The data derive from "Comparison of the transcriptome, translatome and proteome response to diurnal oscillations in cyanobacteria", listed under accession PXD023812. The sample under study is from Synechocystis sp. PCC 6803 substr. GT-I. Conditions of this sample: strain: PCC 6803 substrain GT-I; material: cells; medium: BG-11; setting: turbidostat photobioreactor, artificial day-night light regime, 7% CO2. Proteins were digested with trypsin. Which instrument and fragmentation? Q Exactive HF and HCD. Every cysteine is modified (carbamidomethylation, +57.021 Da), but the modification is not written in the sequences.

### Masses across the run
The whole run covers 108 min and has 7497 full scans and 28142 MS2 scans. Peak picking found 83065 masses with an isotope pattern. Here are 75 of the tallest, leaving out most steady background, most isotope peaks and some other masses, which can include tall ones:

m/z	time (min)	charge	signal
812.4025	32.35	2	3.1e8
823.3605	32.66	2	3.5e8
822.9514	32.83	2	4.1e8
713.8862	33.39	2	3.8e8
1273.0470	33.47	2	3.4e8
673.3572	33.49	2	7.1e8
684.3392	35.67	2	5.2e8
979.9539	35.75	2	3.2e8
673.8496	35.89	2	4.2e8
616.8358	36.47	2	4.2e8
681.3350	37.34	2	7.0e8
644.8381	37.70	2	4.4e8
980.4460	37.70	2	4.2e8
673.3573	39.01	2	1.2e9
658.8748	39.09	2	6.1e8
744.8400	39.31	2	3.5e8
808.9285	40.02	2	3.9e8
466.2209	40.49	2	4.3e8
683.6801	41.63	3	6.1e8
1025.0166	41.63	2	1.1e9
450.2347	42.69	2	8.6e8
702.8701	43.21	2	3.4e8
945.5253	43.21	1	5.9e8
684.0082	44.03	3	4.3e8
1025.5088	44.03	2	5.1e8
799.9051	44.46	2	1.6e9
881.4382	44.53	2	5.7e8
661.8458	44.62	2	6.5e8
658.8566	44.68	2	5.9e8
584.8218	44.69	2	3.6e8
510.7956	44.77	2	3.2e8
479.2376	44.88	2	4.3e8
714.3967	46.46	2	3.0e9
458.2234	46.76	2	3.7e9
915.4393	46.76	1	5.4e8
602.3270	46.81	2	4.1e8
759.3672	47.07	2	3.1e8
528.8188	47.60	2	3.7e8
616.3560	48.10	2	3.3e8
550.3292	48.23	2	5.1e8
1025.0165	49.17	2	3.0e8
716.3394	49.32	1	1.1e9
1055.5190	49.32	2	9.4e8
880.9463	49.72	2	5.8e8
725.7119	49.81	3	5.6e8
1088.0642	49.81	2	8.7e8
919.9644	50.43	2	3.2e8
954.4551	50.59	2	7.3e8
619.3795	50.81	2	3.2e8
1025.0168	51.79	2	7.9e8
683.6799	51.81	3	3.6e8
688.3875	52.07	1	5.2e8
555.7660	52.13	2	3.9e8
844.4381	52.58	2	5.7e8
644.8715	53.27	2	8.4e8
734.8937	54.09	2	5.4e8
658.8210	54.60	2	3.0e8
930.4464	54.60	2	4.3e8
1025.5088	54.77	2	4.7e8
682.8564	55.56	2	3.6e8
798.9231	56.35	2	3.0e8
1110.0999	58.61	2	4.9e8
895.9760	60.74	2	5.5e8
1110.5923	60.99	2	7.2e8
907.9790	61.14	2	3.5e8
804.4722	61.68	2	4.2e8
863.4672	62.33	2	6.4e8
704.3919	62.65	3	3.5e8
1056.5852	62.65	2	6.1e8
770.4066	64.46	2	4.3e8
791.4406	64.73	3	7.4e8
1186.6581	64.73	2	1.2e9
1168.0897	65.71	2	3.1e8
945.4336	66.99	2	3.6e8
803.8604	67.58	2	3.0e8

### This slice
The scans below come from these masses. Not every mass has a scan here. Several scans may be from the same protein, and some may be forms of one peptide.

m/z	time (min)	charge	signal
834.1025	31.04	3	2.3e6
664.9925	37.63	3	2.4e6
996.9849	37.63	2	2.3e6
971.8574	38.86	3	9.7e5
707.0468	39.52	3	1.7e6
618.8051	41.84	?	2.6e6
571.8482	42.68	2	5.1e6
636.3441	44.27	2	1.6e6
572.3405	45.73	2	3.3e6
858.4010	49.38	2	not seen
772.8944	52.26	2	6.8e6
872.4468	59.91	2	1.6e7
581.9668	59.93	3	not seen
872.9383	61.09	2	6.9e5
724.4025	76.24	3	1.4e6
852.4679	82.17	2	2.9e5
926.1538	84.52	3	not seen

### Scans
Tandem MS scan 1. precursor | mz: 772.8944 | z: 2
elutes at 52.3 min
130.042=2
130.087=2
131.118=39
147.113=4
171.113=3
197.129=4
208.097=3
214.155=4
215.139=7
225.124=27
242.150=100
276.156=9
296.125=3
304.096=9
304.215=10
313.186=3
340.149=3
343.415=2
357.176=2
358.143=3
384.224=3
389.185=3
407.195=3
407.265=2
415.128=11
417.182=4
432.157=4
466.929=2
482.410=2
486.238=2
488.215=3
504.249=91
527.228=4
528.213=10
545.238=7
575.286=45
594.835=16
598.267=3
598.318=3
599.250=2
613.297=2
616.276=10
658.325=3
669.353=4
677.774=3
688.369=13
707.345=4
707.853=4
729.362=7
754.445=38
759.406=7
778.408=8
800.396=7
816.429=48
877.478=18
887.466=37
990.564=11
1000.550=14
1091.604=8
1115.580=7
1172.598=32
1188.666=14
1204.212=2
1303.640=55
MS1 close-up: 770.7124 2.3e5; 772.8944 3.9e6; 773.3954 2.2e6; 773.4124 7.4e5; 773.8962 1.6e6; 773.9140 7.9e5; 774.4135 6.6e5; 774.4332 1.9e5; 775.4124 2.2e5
Leading candidate: LQMGDLAGAIAPMEK
P(correct): 0.99
Peak annotations:
130.042=2 n/a
130.087=2 y1-NH3
131.118=39 n/a
147.113=4 y1
171.113=3 n/a
197.129=4 n/a
208.097=3 n/a
214.155=4 a2
215.139=7 n/a
225.124=27 b2-NH3
242.150=100 b2
276.156=9 y2
296.125=3 n/a
304.096=9 MGD internal
304.215=10 n/a
313.186=3 LAGA internal
340.149=3 n/a
343.415=2 n/a
357.176=2 GDLA internal
358.143=3 PME internal
384.224=3 n/a
389.185=3 y3-H2O
407.195=3 y3
407.265=2 n/a
415.128=11 n/a
417.182=4 MGDL internal
432.157=4 QMGD internal
466.929=2 n/a
482.410=2 n/a
486.238=2 y4-H2O
488.215=3 n/a
504.249=91 y4
527.228=4 b5-H2O
528.213=10 b5-NH3
545.238=7 b5
575.286=45 y5
594.835=16 n/a
598.267=3 n/a
598.318=3 n/a
599.250=2 n/a
613.297=2 n/a
616.276=10 n/a
658.325=3 b6
669.353=4 n/a
677.774=3 n/a
688.369=13 y6
707.345=4 y14-H2O²⁺
707.853=4 y14-H2O²⁺ 13C
729.362=7 b7
754.445=38 n/a
759.406=7 y7
778.408=8 n/a
800.396=7 n/a
816.429=48 y8
877.478=18 n/a
887.466=37 y9
990.564=11 n/a
1000.550=14 y10
1091.604=8 n/a
1115.580=7 y11
1172.598=32 y12
1188.666=14 n/a
1204.212=2 n/a
1303.640=55 y13
Apparently also in the isolation window: ELDPTLVNEQFLK, charge 2, m/z 773.41; its peaks: y3 407.265, y6 778.408, y7 877.478, y8 990.564, y9 1091.604, y10 1188.666

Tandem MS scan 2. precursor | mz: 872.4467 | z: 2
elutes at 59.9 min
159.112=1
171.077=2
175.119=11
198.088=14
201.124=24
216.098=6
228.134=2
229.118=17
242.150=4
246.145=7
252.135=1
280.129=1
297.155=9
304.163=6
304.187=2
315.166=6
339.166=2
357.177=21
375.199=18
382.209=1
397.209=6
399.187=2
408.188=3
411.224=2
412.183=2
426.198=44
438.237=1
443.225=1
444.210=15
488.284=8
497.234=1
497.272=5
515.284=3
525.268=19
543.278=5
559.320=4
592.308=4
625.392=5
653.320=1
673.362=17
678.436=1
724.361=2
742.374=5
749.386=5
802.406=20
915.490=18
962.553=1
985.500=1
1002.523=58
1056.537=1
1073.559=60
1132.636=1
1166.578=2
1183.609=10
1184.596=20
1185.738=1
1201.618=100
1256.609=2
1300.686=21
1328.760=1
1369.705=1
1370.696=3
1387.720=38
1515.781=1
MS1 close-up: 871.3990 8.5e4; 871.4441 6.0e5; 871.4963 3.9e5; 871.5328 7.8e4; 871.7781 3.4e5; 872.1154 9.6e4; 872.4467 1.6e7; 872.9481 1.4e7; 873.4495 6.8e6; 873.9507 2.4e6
Leading candidate: DLQSVQASLENALAER
P(correct): 0.99
Peak annotations:
159.112=1 n/a
171.077=2 n/a
175.119=11 y1
198.088=14 QS-H2O internal
201.124=24 a2
216.098=6 QS internal
228.134=2 VQ internal
229.118=17 b2
242.150=4 LQ internal
246.145=7 n/a
252.135=1 n/a
280.129=1 n/a
297.155=9 QSV-H2O internal
304.163=6 y2
304.187=2 n/a
315.166=6 QSV internal
339.166=2 b3-H2O
357.177=21 b3
375.199=18 y3
382.209=1 n/a
397.209=6 n/a
399.187=2 n/a
408.188=3 n/a
411.224=2 n/a
412.183=2 n/a
426.198=44 b4-H2O
438.237=1 n/a
443.225=1 QSVQ internal
444.210=15 b4
488.284=8 y4
497.234=1 n/a
497.272=5 n/a
515.284=3 a5
525.268=19 b5-H2O
543.278=5 b5
559.320=4 y5
592.308=4 y11-H2O²⁺
625.392=5 n/a
653.320=1 b6-H2O
673.362=17 y6
678.436=1 n/a
724.361=2 b7-H2O
742.374=5 b7
749.386=5 y14-H2O²⁺
802.406=20 y7
915.490=18 y8
962.553=1 n/a
985.500=1 y9-NH3
1002.523=58 y9
1056.537=1 y10-NH3
1073.559=60 y10
1132.636=1 n/a
1166.578=2 n/a
1183.609=10 y11-H2O
1184.596=20 y11-NH3
1185.738=1 n/a
1201.618=100 y11
1256.609=2 b12
1300.686=21 y12
1328.760=1 n/a
1369.705=1 b13
1370.696=3 y13-NH3
1387.720=38 y13
1515.781=1 y14

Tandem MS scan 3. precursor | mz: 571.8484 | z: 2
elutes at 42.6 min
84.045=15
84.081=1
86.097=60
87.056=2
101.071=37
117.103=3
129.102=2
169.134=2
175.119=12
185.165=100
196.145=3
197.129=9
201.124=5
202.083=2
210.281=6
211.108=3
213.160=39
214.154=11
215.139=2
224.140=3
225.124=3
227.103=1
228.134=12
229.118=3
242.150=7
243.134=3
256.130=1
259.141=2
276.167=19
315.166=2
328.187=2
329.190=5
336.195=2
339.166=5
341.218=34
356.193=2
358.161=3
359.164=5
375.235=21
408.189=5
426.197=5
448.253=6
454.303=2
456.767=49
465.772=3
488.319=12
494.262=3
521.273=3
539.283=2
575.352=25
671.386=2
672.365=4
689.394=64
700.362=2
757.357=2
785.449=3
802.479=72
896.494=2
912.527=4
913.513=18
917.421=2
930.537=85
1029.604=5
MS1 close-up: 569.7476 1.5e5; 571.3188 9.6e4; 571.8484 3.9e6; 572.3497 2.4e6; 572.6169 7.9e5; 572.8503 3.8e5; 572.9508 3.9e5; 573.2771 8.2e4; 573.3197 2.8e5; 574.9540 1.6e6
Leading candidate: LVQLNSLVTR
P(correct): 0.99
Peak annotations:
84.045=15 Imm-Q-NH3
84.081=1 n/a
86.097=60 Imm-L/I
87.056=2 Imm-N
101.071=37 Imm-Q
117.103=3 n/a
129.102=2 n/a
169.134=2 n/a
175.119=12 y1
185.165=100 a2
196.145=3 n/a
197.129=9 n/a
201.124=5 SL internal
202.083=2 NS internal
210.281=6 n/a
211.108=3 n/a
213.160=39 b2
214.154=11 QL-CO internal
215.139=2 n/a
224.140=3 n/a
225.124=3 n/a
227.103=1 n/a
228.134=12 VQ internal
229.118=3 n/a
242.150=7 QL internal
243.134=3 n/a
256.130=1 n/a
259.141=2 y2-NH3
276.167=19 y2
315.166=2 LNS internal
328.187=2 n/a
329.190=5 n/a
336.195=2 y6-H2O²⁺
339.166=5 n/a
341.218=34 b3
356.193=2 QLN internal
358.161=3 n/a
359.164=5 n/a
375.235=21 y3
408.189=5 n/a
426.197=5 n/a
448.253=6 n/a
454.303=2 b4
456.767=49 y8-H2O²⁺
465.772=3 y8²⁺
488.319=12 y4
494.262=3 n/a
521.273=3 n/a
539.283=2 n/a
575.352=25 y5
671.386=2 y6-H2O
672.365=4 y6-NH3
689.394=64 y6
700.362=2 n/a
757.357=2 n/a
785.449=3 y7-NH3
802.479=72 y7
896.494=2 n/a
912.527=4 y8-H2O
913.513=18 y8-NH3
917.421=2 n/a
930.537=85 y8
1029.604=5 y9

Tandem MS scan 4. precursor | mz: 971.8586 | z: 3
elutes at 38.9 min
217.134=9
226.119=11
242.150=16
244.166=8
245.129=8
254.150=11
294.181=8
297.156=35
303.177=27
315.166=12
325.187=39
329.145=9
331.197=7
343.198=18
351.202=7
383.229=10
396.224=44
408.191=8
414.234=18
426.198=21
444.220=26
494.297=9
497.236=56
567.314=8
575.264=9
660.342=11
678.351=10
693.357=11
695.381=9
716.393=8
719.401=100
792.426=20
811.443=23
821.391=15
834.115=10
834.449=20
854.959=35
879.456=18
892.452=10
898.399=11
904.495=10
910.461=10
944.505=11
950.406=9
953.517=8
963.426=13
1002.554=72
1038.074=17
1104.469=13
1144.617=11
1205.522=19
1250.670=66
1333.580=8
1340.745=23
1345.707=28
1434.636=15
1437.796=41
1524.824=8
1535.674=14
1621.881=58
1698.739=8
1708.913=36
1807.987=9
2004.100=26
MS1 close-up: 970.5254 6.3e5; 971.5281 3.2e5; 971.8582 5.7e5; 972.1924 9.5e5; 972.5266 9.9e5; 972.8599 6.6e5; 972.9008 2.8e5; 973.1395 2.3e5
Leading candidate: AVATAPAQEAPVVSPSPPVTVEVKQESPK
P(correct): 0.99
Peak annotations:
217.134=9 n/a
226.119=11 n/a
242.150=16 b3
244.166=8 y2
245.129=8 n/a
254.150=11 n/a
294.181=8 PPV internal
297.156=35 PAQ internal
303.177=27 n/a
315.166=12 n/a
325.187=39 b4-H2O
329.145=9 AQE internal
331.197=7 y3
343.198=18 b4
351.202=7 n/a
383.229=10 PVVS internal
396.224=44 b5-H2O
408.191=8 n/a
414.234=18 b5
426.198=21 PAQE internal
444.220=26 n/a
494.297=9 PPVTV internal
497.236=56 PAQEA internal
567.314=8 PVVSPS internal
575.264=9 n/a
660.342=11 n/a
678.351=10 n/a
693.357=11 b8-NH3
695.381=9 n/a
716.393=8 y6
719.401=100 y13²⁺
792.426=20 n/a
811.443=23 y15²⁺
821.391=15 n/a
834.115=10 n/a
834.449=20 n/a
854.959=35 y16²⁺
879.456=18 n/a
892.452=10 b10-H2O
898.399=11 n/a
904.495=10 y17²⁺
910.461=10 b10
944.505=11 y8
950.406=9 n/a
953.517=8 n/a
963.426=13 n/a
1002.554=72 y19²⁺
1038.074=17 y20²⁺
1104.469=13 n/a
1144.617=11 y10
1205.522=19 n/a
1250.670=66 y24²⁺
1333.580=8 n/a
1340.745=23 y12
1345.707=28 n/a
1434.636=15 n/a
1437.796=41 y13
1524.824=8 y14
1535.674=14 n/a
1621.881=58 y15
1698.739=8 n/a
1708.913=36 y16
1807.987=9 y17
2004.100=26 y19

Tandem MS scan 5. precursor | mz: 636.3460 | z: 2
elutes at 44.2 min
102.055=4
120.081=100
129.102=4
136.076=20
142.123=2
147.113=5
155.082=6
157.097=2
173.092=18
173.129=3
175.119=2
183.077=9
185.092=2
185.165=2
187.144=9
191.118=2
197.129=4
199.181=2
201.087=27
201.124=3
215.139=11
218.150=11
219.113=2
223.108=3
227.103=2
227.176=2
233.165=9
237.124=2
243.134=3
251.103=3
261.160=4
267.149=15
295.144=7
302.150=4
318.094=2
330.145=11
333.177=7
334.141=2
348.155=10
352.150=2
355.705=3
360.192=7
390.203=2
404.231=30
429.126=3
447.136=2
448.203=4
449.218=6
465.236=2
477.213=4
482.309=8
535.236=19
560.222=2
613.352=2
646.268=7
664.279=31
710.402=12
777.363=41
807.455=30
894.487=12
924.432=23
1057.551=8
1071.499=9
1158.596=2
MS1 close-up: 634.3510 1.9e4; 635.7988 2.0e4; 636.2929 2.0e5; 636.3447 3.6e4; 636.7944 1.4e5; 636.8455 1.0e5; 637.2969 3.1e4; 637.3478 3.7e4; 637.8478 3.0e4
Leading candidate: ITYSPPMPPLR
P(correct): 0.99
Peak annotations:
102.055=4 n/a
120.081=100 n/a
129.102=4 n/a
136.076=20 Imm-Y
142.123=2 n/a
147.113=5 n/a
155.082=6 n/a
157.097=2 n/a
173.092=18 n/a
173.129=3 n/a
175.119=2 y1
183.077=9 n/a
185.092=2 n/a
185.165=2 n/a
187.144=9 a2
191.118=2 n/a
197.129=4 b2-H2O
199.181=2 n/a
201.087=27 n/a
201.124=3 n/a
215.139=11 b2
218.150=11 n/a
219.113=2 n/a
223.108=3 n/a
227.103=2 n/a
227.176=2 n/a
233.165=9 n/a
237.124=2 n/a
243.134=3 n/a
251.103=3 n/a
261.160=4 n/a
267.149=15 n/a
295.144=7 n/a
302.150=4 n/a
318.094=2 n/a
330.145=11 n/a
333.177=7 n/a
334.141=2 TYS-H2O internal
348.155=10 n/a
352.150=2 TYS internal
355.705=3 y6²⁺
360.192=7 b3-H2O
390.203=2 n/a
404.231=30 y7²⁺
429.126=3 n/a
447.136=2 n/a
448.203=4 n/a
449.218=6 n/a
465.236=2 b4
477.213=4 n/a
482.309=8 y4
535.236=19 n/a
560.222=2 n/a
613.352=2 y5
646.268=7 n/a
664.279=31 n/a
710.402=12 y6
777.363=41 n/a
807.455=30 y7
894.487=12 y8
924.432=23 n/a
1057.551=8 y9
1071.499=9 n/a
1158.596=2 y10
Apparently also in the isolation window: EAFFLESDDAK, charge 2, m/z 636.29; its peaks: y1 147.113, b2 201.087, y2 218.150, y3 333.177, b3 348.155, y4 448.203, y5 535.236, y6 664.279, y7 777.363, y8 924.432, y9 1071.499

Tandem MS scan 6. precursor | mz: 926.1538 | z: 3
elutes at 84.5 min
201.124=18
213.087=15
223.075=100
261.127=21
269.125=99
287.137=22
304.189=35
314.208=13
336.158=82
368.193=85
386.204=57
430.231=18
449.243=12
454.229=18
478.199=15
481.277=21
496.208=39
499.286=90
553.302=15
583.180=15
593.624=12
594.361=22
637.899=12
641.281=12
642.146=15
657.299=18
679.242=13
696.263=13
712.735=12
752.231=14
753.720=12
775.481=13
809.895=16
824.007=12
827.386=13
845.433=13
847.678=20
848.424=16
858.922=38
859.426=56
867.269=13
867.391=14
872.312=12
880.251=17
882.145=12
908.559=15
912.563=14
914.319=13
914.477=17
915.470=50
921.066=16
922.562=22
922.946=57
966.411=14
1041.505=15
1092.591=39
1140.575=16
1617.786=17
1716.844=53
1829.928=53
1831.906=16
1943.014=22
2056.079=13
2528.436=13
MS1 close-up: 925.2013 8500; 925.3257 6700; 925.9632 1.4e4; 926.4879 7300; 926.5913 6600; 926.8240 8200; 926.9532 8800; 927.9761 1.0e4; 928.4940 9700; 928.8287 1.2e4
Leading candidate: NATVIIPDIEADNGIIHVIDNVILM[Oxidation]G as its M+1 isotope
P(correct): 0.60
Peak annotations:
201.124=18 n/a
213.087=15 n/a
223.075=100 y2
261.127=21 n/a
269.125=99 b3-H2O
287.137=22 b3
304.189=35 n/a
314.208=13 TVI internal
336.158=82 y3
368.193=85 b4-H2O
386.204=57 b4
430.231=18 n/a
449.243=12 y4
454.229=18 n/a
478.199=15 n/a
481.277=21 b5-H2O
496.208=39 n/a
499.286=90 b5
553.302=15 n/a
583.180=15 n/a
593.624=12 n/a
594.361=22 b6-H2O
637.899=12 n/a
641.281=12 PDIEAD internal
642.146=15 n/a
657.299=18 n/a
679.242=13 n/a
696.263=13 n/a
712.735=12 n/a
752.231=14 n/a
753.720=12 n/a
775.481=13 n/a
809.895=16 n/a
824.007=12 n/a
827.386=13 n/a
845.433=13 n/a
847.678=20 n/a
848.424=16 n/a
858.922=38 n/a
859.426=56 n/a
867.269=13 n/a
867.391=14 n/a
872.312=12 n/a
880.251=17 n/a
882.145=12 n/a
908.559=15 n/a
912.563=14 n/a
914.319=13 n/a
914.477=17 n/a
915.470=50 n/a
921.066=16 n/a
922.562=22 n/a
922.946=57 n/a
966.411=14 n/a
1041.505=15 n/a
1092.591=39 n/a
1140.575=16 n/a
1617.786=17 n/a
1716.844=53 n/a
1829.928=53 n/a
1831.906=16 n/a
1943.014=22 n/a
2056.079=13 n/a
2528.436=13 n/a

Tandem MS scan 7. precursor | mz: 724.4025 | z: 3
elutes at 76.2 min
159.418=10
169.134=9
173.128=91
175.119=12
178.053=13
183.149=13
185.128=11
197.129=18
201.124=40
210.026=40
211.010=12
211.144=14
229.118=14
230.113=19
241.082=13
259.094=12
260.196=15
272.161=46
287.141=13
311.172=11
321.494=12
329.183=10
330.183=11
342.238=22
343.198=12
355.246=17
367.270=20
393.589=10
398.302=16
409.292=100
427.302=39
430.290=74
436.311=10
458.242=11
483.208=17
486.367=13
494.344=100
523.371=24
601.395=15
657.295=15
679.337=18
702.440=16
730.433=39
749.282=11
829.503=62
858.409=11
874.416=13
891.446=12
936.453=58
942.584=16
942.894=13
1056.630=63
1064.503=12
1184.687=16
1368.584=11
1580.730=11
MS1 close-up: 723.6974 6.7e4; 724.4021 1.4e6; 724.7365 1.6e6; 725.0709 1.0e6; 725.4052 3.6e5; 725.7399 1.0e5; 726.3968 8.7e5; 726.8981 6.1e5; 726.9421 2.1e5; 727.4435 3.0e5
Leading candidate: SIQTSTQQLQNLVEDLLLK
P(correct): 0.99
Peak annotations:
159.418=10 n/a
169.134=9 n/a
173.128=91 a2
175.119=12 n/a
178.053=13 n/a
183.149=13 n/a
185.128=11 n/a
197.129=18 n/a
201.124=40 b2
210.026=40 n/a
211.010=12 n/a
211.144=14 n/a
229.118=14 n/a
230.113=19 n/a
241.082=13 n/a
259.094=12 n/a
260.196=15 y2
272.161=46 n/a
287.141=13 n/a
311.172=11 b3-H2O
321.494=12 n/a
329.183=10 b3
330.183=11 n/a
342.238=22 n/a
343.198=12 IQT internal
355.246=17 n/a
367.270=20 n/a
393.589=10 n/a
398.302=16 n/a
409.292=100 n/a
427.302=39 n/a
430.290=74 n/a
436.311=10 n/a
458.242=11 n/a
483.208=17 n/a
486.367=13 y4
494.344=100 n/a
523.371=24 n/a
601.395=15 y5
657.295=15 n/a
679.337=18 n/a
702.440=16 n/a
730.433=39 y6
749.282=11 n/a
829.503=62 y7
858.409=11 n/a
874.416=13 b8
891.446=12 n/a
936.453=58 n/a
942.584=16 y8
942.894=13 n/a
1056.630=63 y9
1064.503=12 n/a
1184.687=16 y10
1368.584=11 n/a
1580.730=11 n/a

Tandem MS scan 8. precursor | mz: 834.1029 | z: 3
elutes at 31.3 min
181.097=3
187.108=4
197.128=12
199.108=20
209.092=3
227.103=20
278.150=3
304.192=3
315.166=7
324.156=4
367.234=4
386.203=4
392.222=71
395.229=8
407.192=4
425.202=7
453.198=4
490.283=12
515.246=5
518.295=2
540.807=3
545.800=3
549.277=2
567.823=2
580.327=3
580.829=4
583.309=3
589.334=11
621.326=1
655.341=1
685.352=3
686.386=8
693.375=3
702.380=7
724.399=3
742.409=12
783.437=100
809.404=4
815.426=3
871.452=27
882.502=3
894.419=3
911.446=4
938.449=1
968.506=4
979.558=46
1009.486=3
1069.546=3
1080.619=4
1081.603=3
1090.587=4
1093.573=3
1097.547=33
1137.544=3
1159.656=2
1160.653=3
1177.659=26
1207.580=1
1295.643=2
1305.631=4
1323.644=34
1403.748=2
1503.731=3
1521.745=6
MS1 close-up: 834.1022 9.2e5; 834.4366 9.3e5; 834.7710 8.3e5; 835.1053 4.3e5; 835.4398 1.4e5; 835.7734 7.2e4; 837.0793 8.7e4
Leading candidate: SVQAEKVEPEPEPTPVPPAAQATK
P(correct): 0.99
Peak annotations:
181.097=3 PT-H2O internal
187.108=4 b2
197.128=12 PV internal
199.108=20 PT internal
209.092=3 EP-H2O internal
227.103=20 EP internal
278.150=3 n/a
304.192=3 n/a
315.166=7 b3
324.156=4 PEP internal
367.234=4 n/a
386.203=4 b4
392.222=71 y8²⁺
395.229=8 PTPV internal
407.192=4 n/a
425.202=7 PEPT internal
453.198=4 EPEP internal
490.283=12 y10²⁺
515.246=5 b5
518.295=2 y5
540.807=3 y11²⁺
545.800=3 n/a
549.277=2 b10²⁺
567.823=2 n/a
580.327=3 y12-H2O²⁺
580.829=4 y12-H2O²⁺ 13C
583.309=3 n/a
589.334=11 y6
621.326=1 PEPTPV internal
655.341=1 n/a
685.352=3 n/a
686.386=8 y7
693.375=3 y14-H2O²⁺
702.380=7 y14²⁺
724.399=3 b7-H2O
742.409=12 b7
783.437=100 y8
809.404=4 n/a
815.426=3 y16²⁺
871.452=27 b8
882.502=3 y9
894.419=3 n/a
911.446=4 n/a
938.449=1 n/a
968.506=4 b9
979.558=46 y10
1009.486=3 n/a
1069.546=3 a10
1080.619=4 n/a
1081.603=3 n/a
1090.587=4 n/a
1093.573=3 y21²⁺
1097.547=33 b10
1137.544=3 n/a
1159.656=2 y12-H2O
1160.653=3 y12-H2O 13C
1177.659=26 y12
1207.580=1 n/a
1295.643=2 a12
1305.631=4 b12-H2O
1323.644=34 b12
1403.748=2 y14
1503.731=3 b14-H2O
1521.745=6 b14

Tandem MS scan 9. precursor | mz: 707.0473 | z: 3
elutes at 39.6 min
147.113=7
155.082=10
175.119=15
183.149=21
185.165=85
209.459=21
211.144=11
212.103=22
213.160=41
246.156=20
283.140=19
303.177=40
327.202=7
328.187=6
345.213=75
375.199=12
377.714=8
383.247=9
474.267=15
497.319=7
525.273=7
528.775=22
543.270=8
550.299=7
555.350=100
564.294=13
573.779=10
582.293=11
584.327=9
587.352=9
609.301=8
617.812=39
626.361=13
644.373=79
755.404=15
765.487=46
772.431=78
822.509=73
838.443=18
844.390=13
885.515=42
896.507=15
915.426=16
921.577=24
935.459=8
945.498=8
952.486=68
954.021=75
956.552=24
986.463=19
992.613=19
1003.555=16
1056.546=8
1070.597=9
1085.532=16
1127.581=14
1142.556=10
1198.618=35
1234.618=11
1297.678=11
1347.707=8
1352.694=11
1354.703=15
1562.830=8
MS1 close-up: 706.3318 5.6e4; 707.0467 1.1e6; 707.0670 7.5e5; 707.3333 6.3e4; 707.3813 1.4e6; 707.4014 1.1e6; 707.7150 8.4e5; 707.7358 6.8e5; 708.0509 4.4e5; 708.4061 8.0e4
Leading candidate: VLQREPDNPNALQGLVEAR
P(correct): 0.99
Peak annotations:
147.113=7 n/a
155.082=10 n/a
175.119=15 y1
183.149=21 n/a
185.165=85 a2
209.459=21 n/a
211.144=11 n/a
212.103=22 NP internal
213.160=41 b2
246.156=20 y2
283.140=19 PNA internal
303.177=40 n/a
327.202=7 n/a
328.187=6 n/a
345.213=75 n/a
375.199=12 y3
377.714=8 y7-H2O²⁺
383.247=9 n/a
474.267=15 y4
497.319=7 b4
525.273=7 b9²⁺
528.775=22 n/a
543.270=8 n/a
550.299=7 n/a
555.350=100 n/a
564.294=13 n/a
573.779=10 b10-NH3²⁺
582.293=11 b10²⁺
584.327=9 y11²⁺
587.352=9 y5
609.301=8 b11-NH3²⁺
617.812=39 b11²⁺
626.361=13 b5
644.373=79 y6
755.404=15 y7-NH3
765.487=46 n/a
772.431=78 y7
822.509=73 n/a
838.443=18 b7
844.390=13 n/a
885.515=42 y8
896.507=15 n/a
915.426=16 n/a
921.577=24 n/a
935.459=8 b8-NH3
945.498=8 n/a
952.486=68 b8
954.021=75 n/a
956.552=24 y9
986.463=19 n/a
992.613=19 n/a
1003.555=16 n/a
1056.546=8 n/a
1070.597=9 y10
1085.532=16 n/a
1127.581=14 n/a
1142.556=10 n/a
1198.618=35 n/a
1234.618=11 b11
1297.678=11 n/a
1347.707=8 b12
1352.694=11 n/a
1354.703=15 n/a
1562.830=8 n/a
Apparently also in the isolation window: IVDTANRTNAAAVGPIPLPTK, charge 3, m/z 707.07; its peaks: y1 147.113, b3 328.187, y3 345.213, y5 555.350, y7 765.487, y8 822.509, y9 921.577, y10 992.613, b10 1056.546, b11 1127.581, b12 1198.618, b14 1354.703

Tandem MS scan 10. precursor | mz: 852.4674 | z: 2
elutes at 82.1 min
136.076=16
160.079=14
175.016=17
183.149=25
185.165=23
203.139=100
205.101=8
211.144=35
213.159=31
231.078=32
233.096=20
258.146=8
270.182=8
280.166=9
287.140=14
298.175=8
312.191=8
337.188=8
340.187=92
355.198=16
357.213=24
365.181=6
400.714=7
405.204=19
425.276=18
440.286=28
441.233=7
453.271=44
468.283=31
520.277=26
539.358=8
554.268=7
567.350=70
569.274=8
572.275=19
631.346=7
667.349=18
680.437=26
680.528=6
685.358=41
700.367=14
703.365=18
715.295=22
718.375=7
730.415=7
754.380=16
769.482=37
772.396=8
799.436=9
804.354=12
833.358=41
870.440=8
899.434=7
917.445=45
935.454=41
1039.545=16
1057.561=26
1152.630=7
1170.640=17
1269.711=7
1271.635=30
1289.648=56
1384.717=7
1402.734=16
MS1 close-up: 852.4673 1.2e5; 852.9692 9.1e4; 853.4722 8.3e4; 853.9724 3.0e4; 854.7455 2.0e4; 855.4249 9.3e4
Leading candidate: MTPLELSYPLSGLVLA
P(correct): 0.99
Peak annotations:
136.076=16 Imm-Y
160.079=14 n/a
175.016=17 n/a
183.149=25 n/a
185.165=23 n/a
203.139=100 y2
205.101=8 a2
211.144=35 n/a
213.159=31 n/a
231.078=32 n/a
233.096=20 b2
258.146=8 LSG internal
270.182=8 GLV internal
280.166=9 PLS-H2O internal
287.140=14 n/a
298.175=8 PLS internal
312.191=8 TPL internal
337.188=8 n/a
340.187=92 PLE internal
355.198=16 PLSG internal
357.213=24 SGLV internal
365.181=6 n/a
400.714=7 n/a
405.204=19 n/a
425.276=18 n/a
440.286=28 n/a
441.233=7 TPLE internal
453.271=44 PLEL internal
468.283=31 PLSGL internal
520.277=26 n/a
539.358=8 n/a
554.268=7 b5-H2O
567.350=70 PLSGLV internal
569.274=8 n/a
572.275=19 b5
631.346=7 n/a
667.349=18 b6-H2O
680.437=26 n/a
680.528=6 n/a
685.358=41 b6
700.367=14 n/a
703.365=18 PLELSY internal
715.295=22 n/a
718.375=7 n/a
730.415=7 n/a
754.380=16 b7-H2O
769.482=37 y8
772.396=8 b7
799.436=9 n/a
804.354=12 n/a
833.358=41 n/a
870.440=8 n/a
899.434=7 n/a
917.445=45 b8-H2O
935.454=41 b8
1039.545=16 n/a
1057.561=26 n/a
1152.630=7 n/a
1170.640=17 n/a
1269.711=7 n/a
1271.635=30 b12-H2O
1289.648=56 b12
1384.717=7 b13-H2O
1402.734=16 b13

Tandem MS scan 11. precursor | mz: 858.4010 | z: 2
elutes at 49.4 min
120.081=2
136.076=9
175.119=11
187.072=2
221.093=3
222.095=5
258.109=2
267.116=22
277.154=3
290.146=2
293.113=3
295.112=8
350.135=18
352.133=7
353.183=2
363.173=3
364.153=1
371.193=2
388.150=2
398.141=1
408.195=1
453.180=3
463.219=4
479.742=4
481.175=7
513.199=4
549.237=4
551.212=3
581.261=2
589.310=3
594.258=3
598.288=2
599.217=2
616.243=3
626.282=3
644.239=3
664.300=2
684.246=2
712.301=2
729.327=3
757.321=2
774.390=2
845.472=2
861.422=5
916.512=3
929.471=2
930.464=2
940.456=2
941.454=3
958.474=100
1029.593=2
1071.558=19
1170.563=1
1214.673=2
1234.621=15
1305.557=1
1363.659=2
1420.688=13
Leading candidate: MYGEYLPSGQWIDR as its M+1 isotope
P(correct): 0.99
Peak annotations:
120.081=2 n/a
136.076=9 Imm-Y
175.119=11 y1
187.072=2 GE internal
221.093=3 YG internal
222.095=5 n/a
258.109=2 n/a
267.116=22 a2
277.154=3 YL internal
290.146=2 y2
293.113=3 EY internal
295.112=8 b2
350.135=18 YGE internal
352.133=7 b3
353.183=2 n/a
363.173=3 n/a
364.153=1 n/a
371.193=2 n/a
388.150=2 n/a
398.141=1 n/a
408.195=1 n/a
453.180=3 a4
463.219=4 GEYL internal
479.742=4 y8²⁺
481.175=7 b4
513.199=4 YGEY internal
549.237=4 n/a
551.212=3 n/a
581.261=2 n/a
589.310=3 y4
594.258=3 n/a
598.288=2 n/a
599.217=2 n/a
616.243=3 a5
626.282=3 n/a
644.239=3 b5
664.300=2 n/a
684.246=2 n/a
712.301=2 n/a
729.327=3 a6
757.321=2 b6
774.390=2 y6
845.472=2 n/a
861.422=5 y7
916.512=3 n/a
929.471=2 n/a
930.464=2 n/a
940.456=2 y8-H2O
941.454=3 y8-NH3
958.474=100 y8
1029.593=2 n/a
1071.558=19 y9
1170.563=1 n/a
1214.673=2 n/a
1234.621=15 y10
1305.557=1 n/a
1363.659=2 y11
1420.688=13 y12

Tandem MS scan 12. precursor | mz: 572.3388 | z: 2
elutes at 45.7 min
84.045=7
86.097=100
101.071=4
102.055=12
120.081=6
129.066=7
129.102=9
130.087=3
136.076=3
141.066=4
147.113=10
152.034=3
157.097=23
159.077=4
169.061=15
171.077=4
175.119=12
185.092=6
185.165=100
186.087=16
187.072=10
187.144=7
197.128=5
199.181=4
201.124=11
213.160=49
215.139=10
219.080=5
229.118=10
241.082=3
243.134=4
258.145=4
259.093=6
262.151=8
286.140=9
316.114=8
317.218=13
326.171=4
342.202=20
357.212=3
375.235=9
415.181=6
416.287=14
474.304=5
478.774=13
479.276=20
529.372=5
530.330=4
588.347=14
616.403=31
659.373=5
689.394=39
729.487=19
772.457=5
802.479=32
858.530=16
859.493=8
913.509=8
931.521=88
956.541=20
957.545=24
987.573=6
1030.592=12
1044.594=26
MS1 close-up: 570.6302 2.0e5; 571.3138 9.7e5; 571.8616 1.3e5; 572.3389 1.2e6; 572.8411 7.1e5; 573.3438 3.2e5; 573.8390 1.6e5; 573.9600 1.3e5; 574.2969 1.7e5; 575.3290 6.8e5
Leading candidate: IVELTNVLSR
P(correct): 0.90
Peak annotations:
84.045=7 Imm-E-H2O
86.097=100 Imm-L/I
101.071=4 n/a
102.055=12 Imm-E
120.081=6 n/a
129.066=7 n/a
129.102=9 n/a
130.087=3 n/a
136.076=3 n/a
141.066=4 n/a
147.113=10 n/a
152.034=3 n/a
157.097=23 n/a
159.077=4 n/a
169.061=15 n/a
171.077=4 n/a
175.119=12 y1
185.092=6 n/a
185.165=100 a2
186.087=16 n/a
187.072=10 n/a
187.144=7 LT-CO internal
197.128=5 LT-H2O internal
199.181=4 n/a
201.124=11 LS internal
213.160=49 b2
215.139=10 LT internal
219.080=5 n/a
229.118=10 VE internal
241.082=3 n/a
243.134=4 EL internal
258.145=4 n/a
259.093=6 n/a
262.151=8 y2
286.140=9 n/a
316.114=8 n/a
317.218=13 n/a
326.171=4 n/a
342.202=20 b3
357.212=3 n/a
375.235=9 y3
415.181=6 n/a
416.287=14 n/a
474.304=5 y4
478.774=13 n/a
479.276=20 n/a
529.372=5 n/a
530.330=4 n/a
588.347=14 y5
616.403=31 n/a
659.373=5 n/a
689.394=39 y6
729.487=19 n/a
772.457=5 n/a
802.479=32 y7
858.530=16 n/a
859.493=8 n/a
913.509=8 y8-H2O
931.521=88 y8
956.541=20 n/a
957.545=24 n/a
987.573=6 n/a
1030.592=12 y9
1044.594=26 n/a

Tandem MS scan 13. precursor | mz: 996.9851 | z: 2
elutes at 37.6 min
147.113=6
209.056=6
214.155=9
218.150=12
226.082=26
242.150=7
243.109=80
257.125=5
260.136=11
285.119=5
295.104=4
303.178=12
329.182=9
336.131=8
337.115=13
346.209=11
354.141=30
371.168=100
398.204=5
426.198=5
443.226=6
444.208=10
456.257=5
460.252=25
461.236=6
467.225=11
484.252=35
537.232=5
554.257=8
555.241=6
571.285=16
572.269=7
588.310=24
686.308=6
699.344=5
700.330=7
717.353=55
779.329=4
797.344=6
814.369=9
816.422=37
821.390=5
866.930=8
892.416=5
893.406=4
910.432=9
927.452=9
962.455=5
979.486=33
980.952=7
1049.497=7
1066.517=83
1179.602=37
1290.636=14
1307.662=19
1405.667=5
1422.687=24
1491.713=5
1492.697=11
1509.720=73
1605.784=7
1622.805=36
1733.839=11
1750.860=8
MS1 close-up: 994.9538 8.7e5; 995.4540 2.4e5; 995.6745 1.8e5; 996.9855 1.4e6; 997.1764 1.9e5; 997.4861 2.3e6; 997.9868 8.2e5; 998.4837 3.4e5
Leading candidate: NQQLSDQLSYVEQNQAK
P(correct): 0.99
Peak annotations:
147.113=6 y1
209.056=6 n/a
214.155=9 QL-CO internal
218.150=12 y2
226.082=26 b2-NH3
242.150=7 QL internal
243.109=80 b2
257.125=5 QQ internal
260.136=11 n/a
285.119=5 n/a
295.104=4 n/a
303.178=12 n/a
329.182=9 y3-NH3
336.131=8 n/a
337.115=13 n/a
346.209=11 y3
354.141=30 b3-NH3
371.168=100 b3
398.204=5 n/a
426.198=5 n/a
443.226=6 y4-NH3
444.208=10 QLSD internal
456.257=5 a4
460.252=25 y4
461.236=6 n/a
467.225=11 b4-NH3
484.252=35 b4
537.232=5 n/a
554.257=8 b5-NH3
555.241=6 n/a
571.285=16 b5
572.269=7 n/a
588.310=24 y5
686.308=6 b6
699.344=5 y6-H2O
700.330=7 y6-NH3
717.353=55 y6
779.329=4 n/a
797.344=6 b7-NH3
814.369=9 b7
816.422=37 y7
821.390=5 n/a
866.930=8 y15-H2O²⁺
892.416=5 n/a
893.406=4 n/a
910.432=9 b8-NH3
927.452=9 b8
962.455=5 y8-NH3
979.486=33 y8
980.952=7 n/a
1049.497=7 y9-NH3
1066.517=83 y9
1179.602=37 y10
1290.636=14 y11-NH3
1307.662=19 y11
1405.667=5 b12
1422.687=24 y12
1491.713=5 y13-H2O
1492.697=11 y13-NH3
1509.720=73 y13
1605.784=7 y14-NH3
1622.805=36 y14
1733.839=11 y15-NH3
1750.860=8 y15

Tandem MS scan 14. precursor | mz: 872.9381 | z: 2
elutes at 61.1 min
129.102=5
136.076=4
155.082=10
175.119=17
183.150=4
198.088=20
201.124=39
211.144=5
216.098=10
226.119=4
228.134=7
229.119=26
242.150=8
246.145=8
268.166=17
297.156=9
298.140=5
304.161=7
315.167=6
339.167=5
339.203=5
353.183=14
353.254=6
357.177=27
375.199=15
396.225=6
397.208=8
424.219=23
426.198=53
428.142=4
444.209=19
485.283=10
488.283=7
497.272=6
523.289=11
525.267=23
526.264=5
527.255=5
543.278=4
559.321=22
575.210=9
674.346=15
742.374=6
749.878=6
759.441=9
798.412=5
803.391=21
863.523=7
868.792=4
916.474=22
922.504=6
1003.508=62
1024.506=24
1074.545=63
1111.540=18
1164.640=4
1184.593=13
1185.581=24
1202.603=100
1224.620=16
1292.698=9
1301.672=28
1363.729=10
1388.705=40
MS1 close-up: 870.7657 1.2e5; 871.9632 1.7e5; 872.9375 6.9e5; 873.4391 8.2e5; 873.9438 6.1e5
Against scan 2, this peptide measures about 0.98 Da heavier. The peaks in common include scan 2's b4, b5, b7, y1, y2, y3, y4 and y5. Shifted by that mass: scan 2's y6 to 674.346, y7 to 803.391, y8 to 916.474, y9 to 1003.508, y10 to 1074.545.
Leading candidate: DLQSVQASLEN[Deamidated]ALAER
P(correct): 0.99
Peak annotations:
129.102=5 n/a
136.076=4 n/a
155.082=10 n/a
175.119=17 y1
183.150=4 n/a
198.088=20 QS-H2O internal
201.124=39 a2
211.144=5 n/a
216.098=10 QS internal
226.119=4 n/a
228.134=7 VQ internal
229.119=26 b2
242.150=8 LQ internal
246.145=8 n/a
268.166=17 n/a
297.156=9 QSV-H2O internal
298.140=5 n/a
304.161=7 y2
315.167=6 QSV internal
339.167=5 b3-H2O
339.203=5 n/a
353.183=14 n/a
353.254=6 n/a
357.177=27 b3
375.199=15 y3
396.225=6 n/a
397.208=8 n/a
424.219=23 n/a
426.198=53 b4-H2O
428.142=4 n/a
444.209=19 b4
485.283=10 n/a
488.283=7 y4
497.272=6 n/a
523.289=11 n/a
525.267=23 b5-H2O
526.264=5 n/a
527.255=5 n/a
543.278=4 b5
559.321=22 y5
575.210=9 n/a
674.346=15 y6
742.374=6 b7
749.878=6 y14-H2O²⁺
759.441=9 n/a
798.412=5 n/a
803.391=21 y7
863.523=7 n/a
868.792=4 n/a
916.474=22 y8
922.504=6 n/a
1003.508=62 y9
1024.506=24 n/a
1074.545=63 y10
1111.540=18 n/a
1164.640=4 n/a
1184.593=13 y11-H2O
1185.581=24 y11-NH3
1202.603=100 y11
1224.620=16 n/a
1292.698=9 n/a
1301.672=28 y12
1363.729=10 n/a
1388.705=40 y13

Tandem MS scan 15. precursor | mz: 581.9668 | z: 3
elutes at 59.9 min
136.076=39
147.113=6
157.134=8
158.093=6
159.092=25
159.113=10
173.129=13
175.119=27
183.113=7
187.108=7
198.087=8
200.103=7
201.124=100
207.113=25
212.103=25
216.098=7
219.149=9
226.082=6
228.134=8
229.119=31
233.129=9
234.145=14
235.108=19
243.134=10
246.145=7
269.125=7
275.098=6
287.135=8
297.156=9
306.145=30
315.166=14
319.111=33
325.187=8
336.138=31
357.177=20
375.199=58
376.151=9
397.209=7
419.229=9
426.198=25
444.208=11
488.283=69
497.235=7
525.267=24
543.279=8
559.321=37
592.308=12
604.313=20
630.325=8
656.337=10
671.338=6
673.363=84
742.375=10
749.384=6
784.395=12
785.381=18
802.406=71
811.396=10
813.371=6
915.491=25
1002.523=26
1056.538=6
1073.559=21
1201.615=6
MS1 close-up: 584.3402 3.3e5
Same neutral mass as scan 2, in a different charge state and at about the same time. Recurring here: scan 2's y4, y5, y6, y7, y8, y9, y10 and y11.
Leading candidate: DLQSVQASLENALAER
P(correct): 0.99
Peak annotations:
136.076=39 n/a
147.113=6 n/a
157.134=8 n/a
158.093=6 y1-NH3
159.092=25 n/a
159.113=10 SV-CO internal
173.129=13 n/a
175.119=27 y1
183.113=7 n/a
187.108=7 SV internal
198.087=8 QS-H2O internal
200.103=7 QA internal
201.124=100 a2
207.113=25 n/a
212.103=25 n/a
216.098=7 QS internal
219.149=9 n/a
226.082=6 n/a
228.134=8 VQ internal
229.119=31 b2
233.129=9 n/a
234.145=14 n/a
235.108=19 n/a
243.134=10 LE internal
246.145=7 n/a
269.125=7 n/a
275.098=6 n/a
287.135=8 y2-NH3
297.156=9 QSV-H2O internal
306.145=30 n/a
315.166=14 QSV internal
319.111=33 n/a
325.187=8 n/a
336.138=31 n/a
357.177=20 b3
375.199=58 y3
376.151=9 n/a
397.209=7 n/a
419.229=9 n/a
426.198=25 b4-H2O
444.208=11 b4
488.283=69 y4
497.235=7 n/a
525.267=24 b5-H2O
543.279=8 b5
559.321=37 y5
592.308=12 y11-H2O²⁺
604.313=20 n/a
630.325=8 n/a
656.337=10 y6-NH3
671.338=6 b6
673.363=84 y6
742.375=10 b7
749.384=6 y14-H2O²⁺
784.395=12 y7-H2O
785.381=18 y7-NH3
802.406=71 y7
811.396=10 b8-H2O
813.371=6 n/a
915.491=25 y8
1002.523=26 y9
1056.538=6 y10-NH3
1073.559=21 y10
1201.615=6 y11

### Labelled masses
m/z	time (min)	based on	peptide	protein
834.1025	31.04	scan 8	SVQAEKVEPEPEPTPVPPAAQATK	lig
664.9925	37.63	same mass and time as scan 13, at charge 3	NQQLSDQLSYVEQNQAK	lig
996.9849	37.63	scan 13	NQQLSDQLSYVEQNQAK	lig
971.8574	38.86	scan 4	AVATAPAQEAPVVSPSPPVTVEVKQESPK	lig
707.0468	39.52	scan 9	VLQREPDNPNALQGLVEAR	Sll0931 protein (P72868)
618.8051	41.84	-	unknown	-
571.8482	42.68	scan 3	LVQLNSLVTR	lig
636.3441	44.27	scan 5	ITYSPPMPPLR	slr0782
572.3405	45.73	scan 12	IVELTNVLSR	Slr1648 protein (P74370)
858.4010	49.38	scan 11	MYGEYLPSGQWIDR as its M+1 isotope	slr0782
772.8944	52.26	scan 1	LQMGDLAGAIAPMEK	Sll0931 protein (P72868)
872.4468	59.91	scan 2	DLQSVQASLENALAER	lig
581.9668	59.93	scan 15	DLQSVQASLENALAER	lig
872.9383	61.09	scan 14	DLQSVQASLEN[Deamidated]ALAER	lig
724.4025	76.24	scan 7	SIQTSTQQLQNLVEDLLLK	histidine kinase (P73927)
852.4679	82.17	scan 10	MTPLELSYPLSGLVLA	lig
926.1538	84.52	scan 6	NATVIIPDIEADNGIIHVIDNVILM[Oxidation]G as its M+1 isotope (uncertain)	-

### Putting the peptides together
- Scans 1 and 9: 2 peptides of Sll0931 protein (sll0931, P72868). These scans cover residues 68-101 of its 156 residues.
- Scans 2, 3, 4, 8, 10, 13, 14 and 15: 6 peptides of DNA ligase (lig, P73196). These scans cover residues 1-16, 83-98, 165-191 and 362-414 of its 562 residues.
- Scans 5 and 11: 2 peptides of L-amino acid dehydrogenase (slr0782, Q55629). These scans cover residues 61-74 and 292-302 of its 471 residues.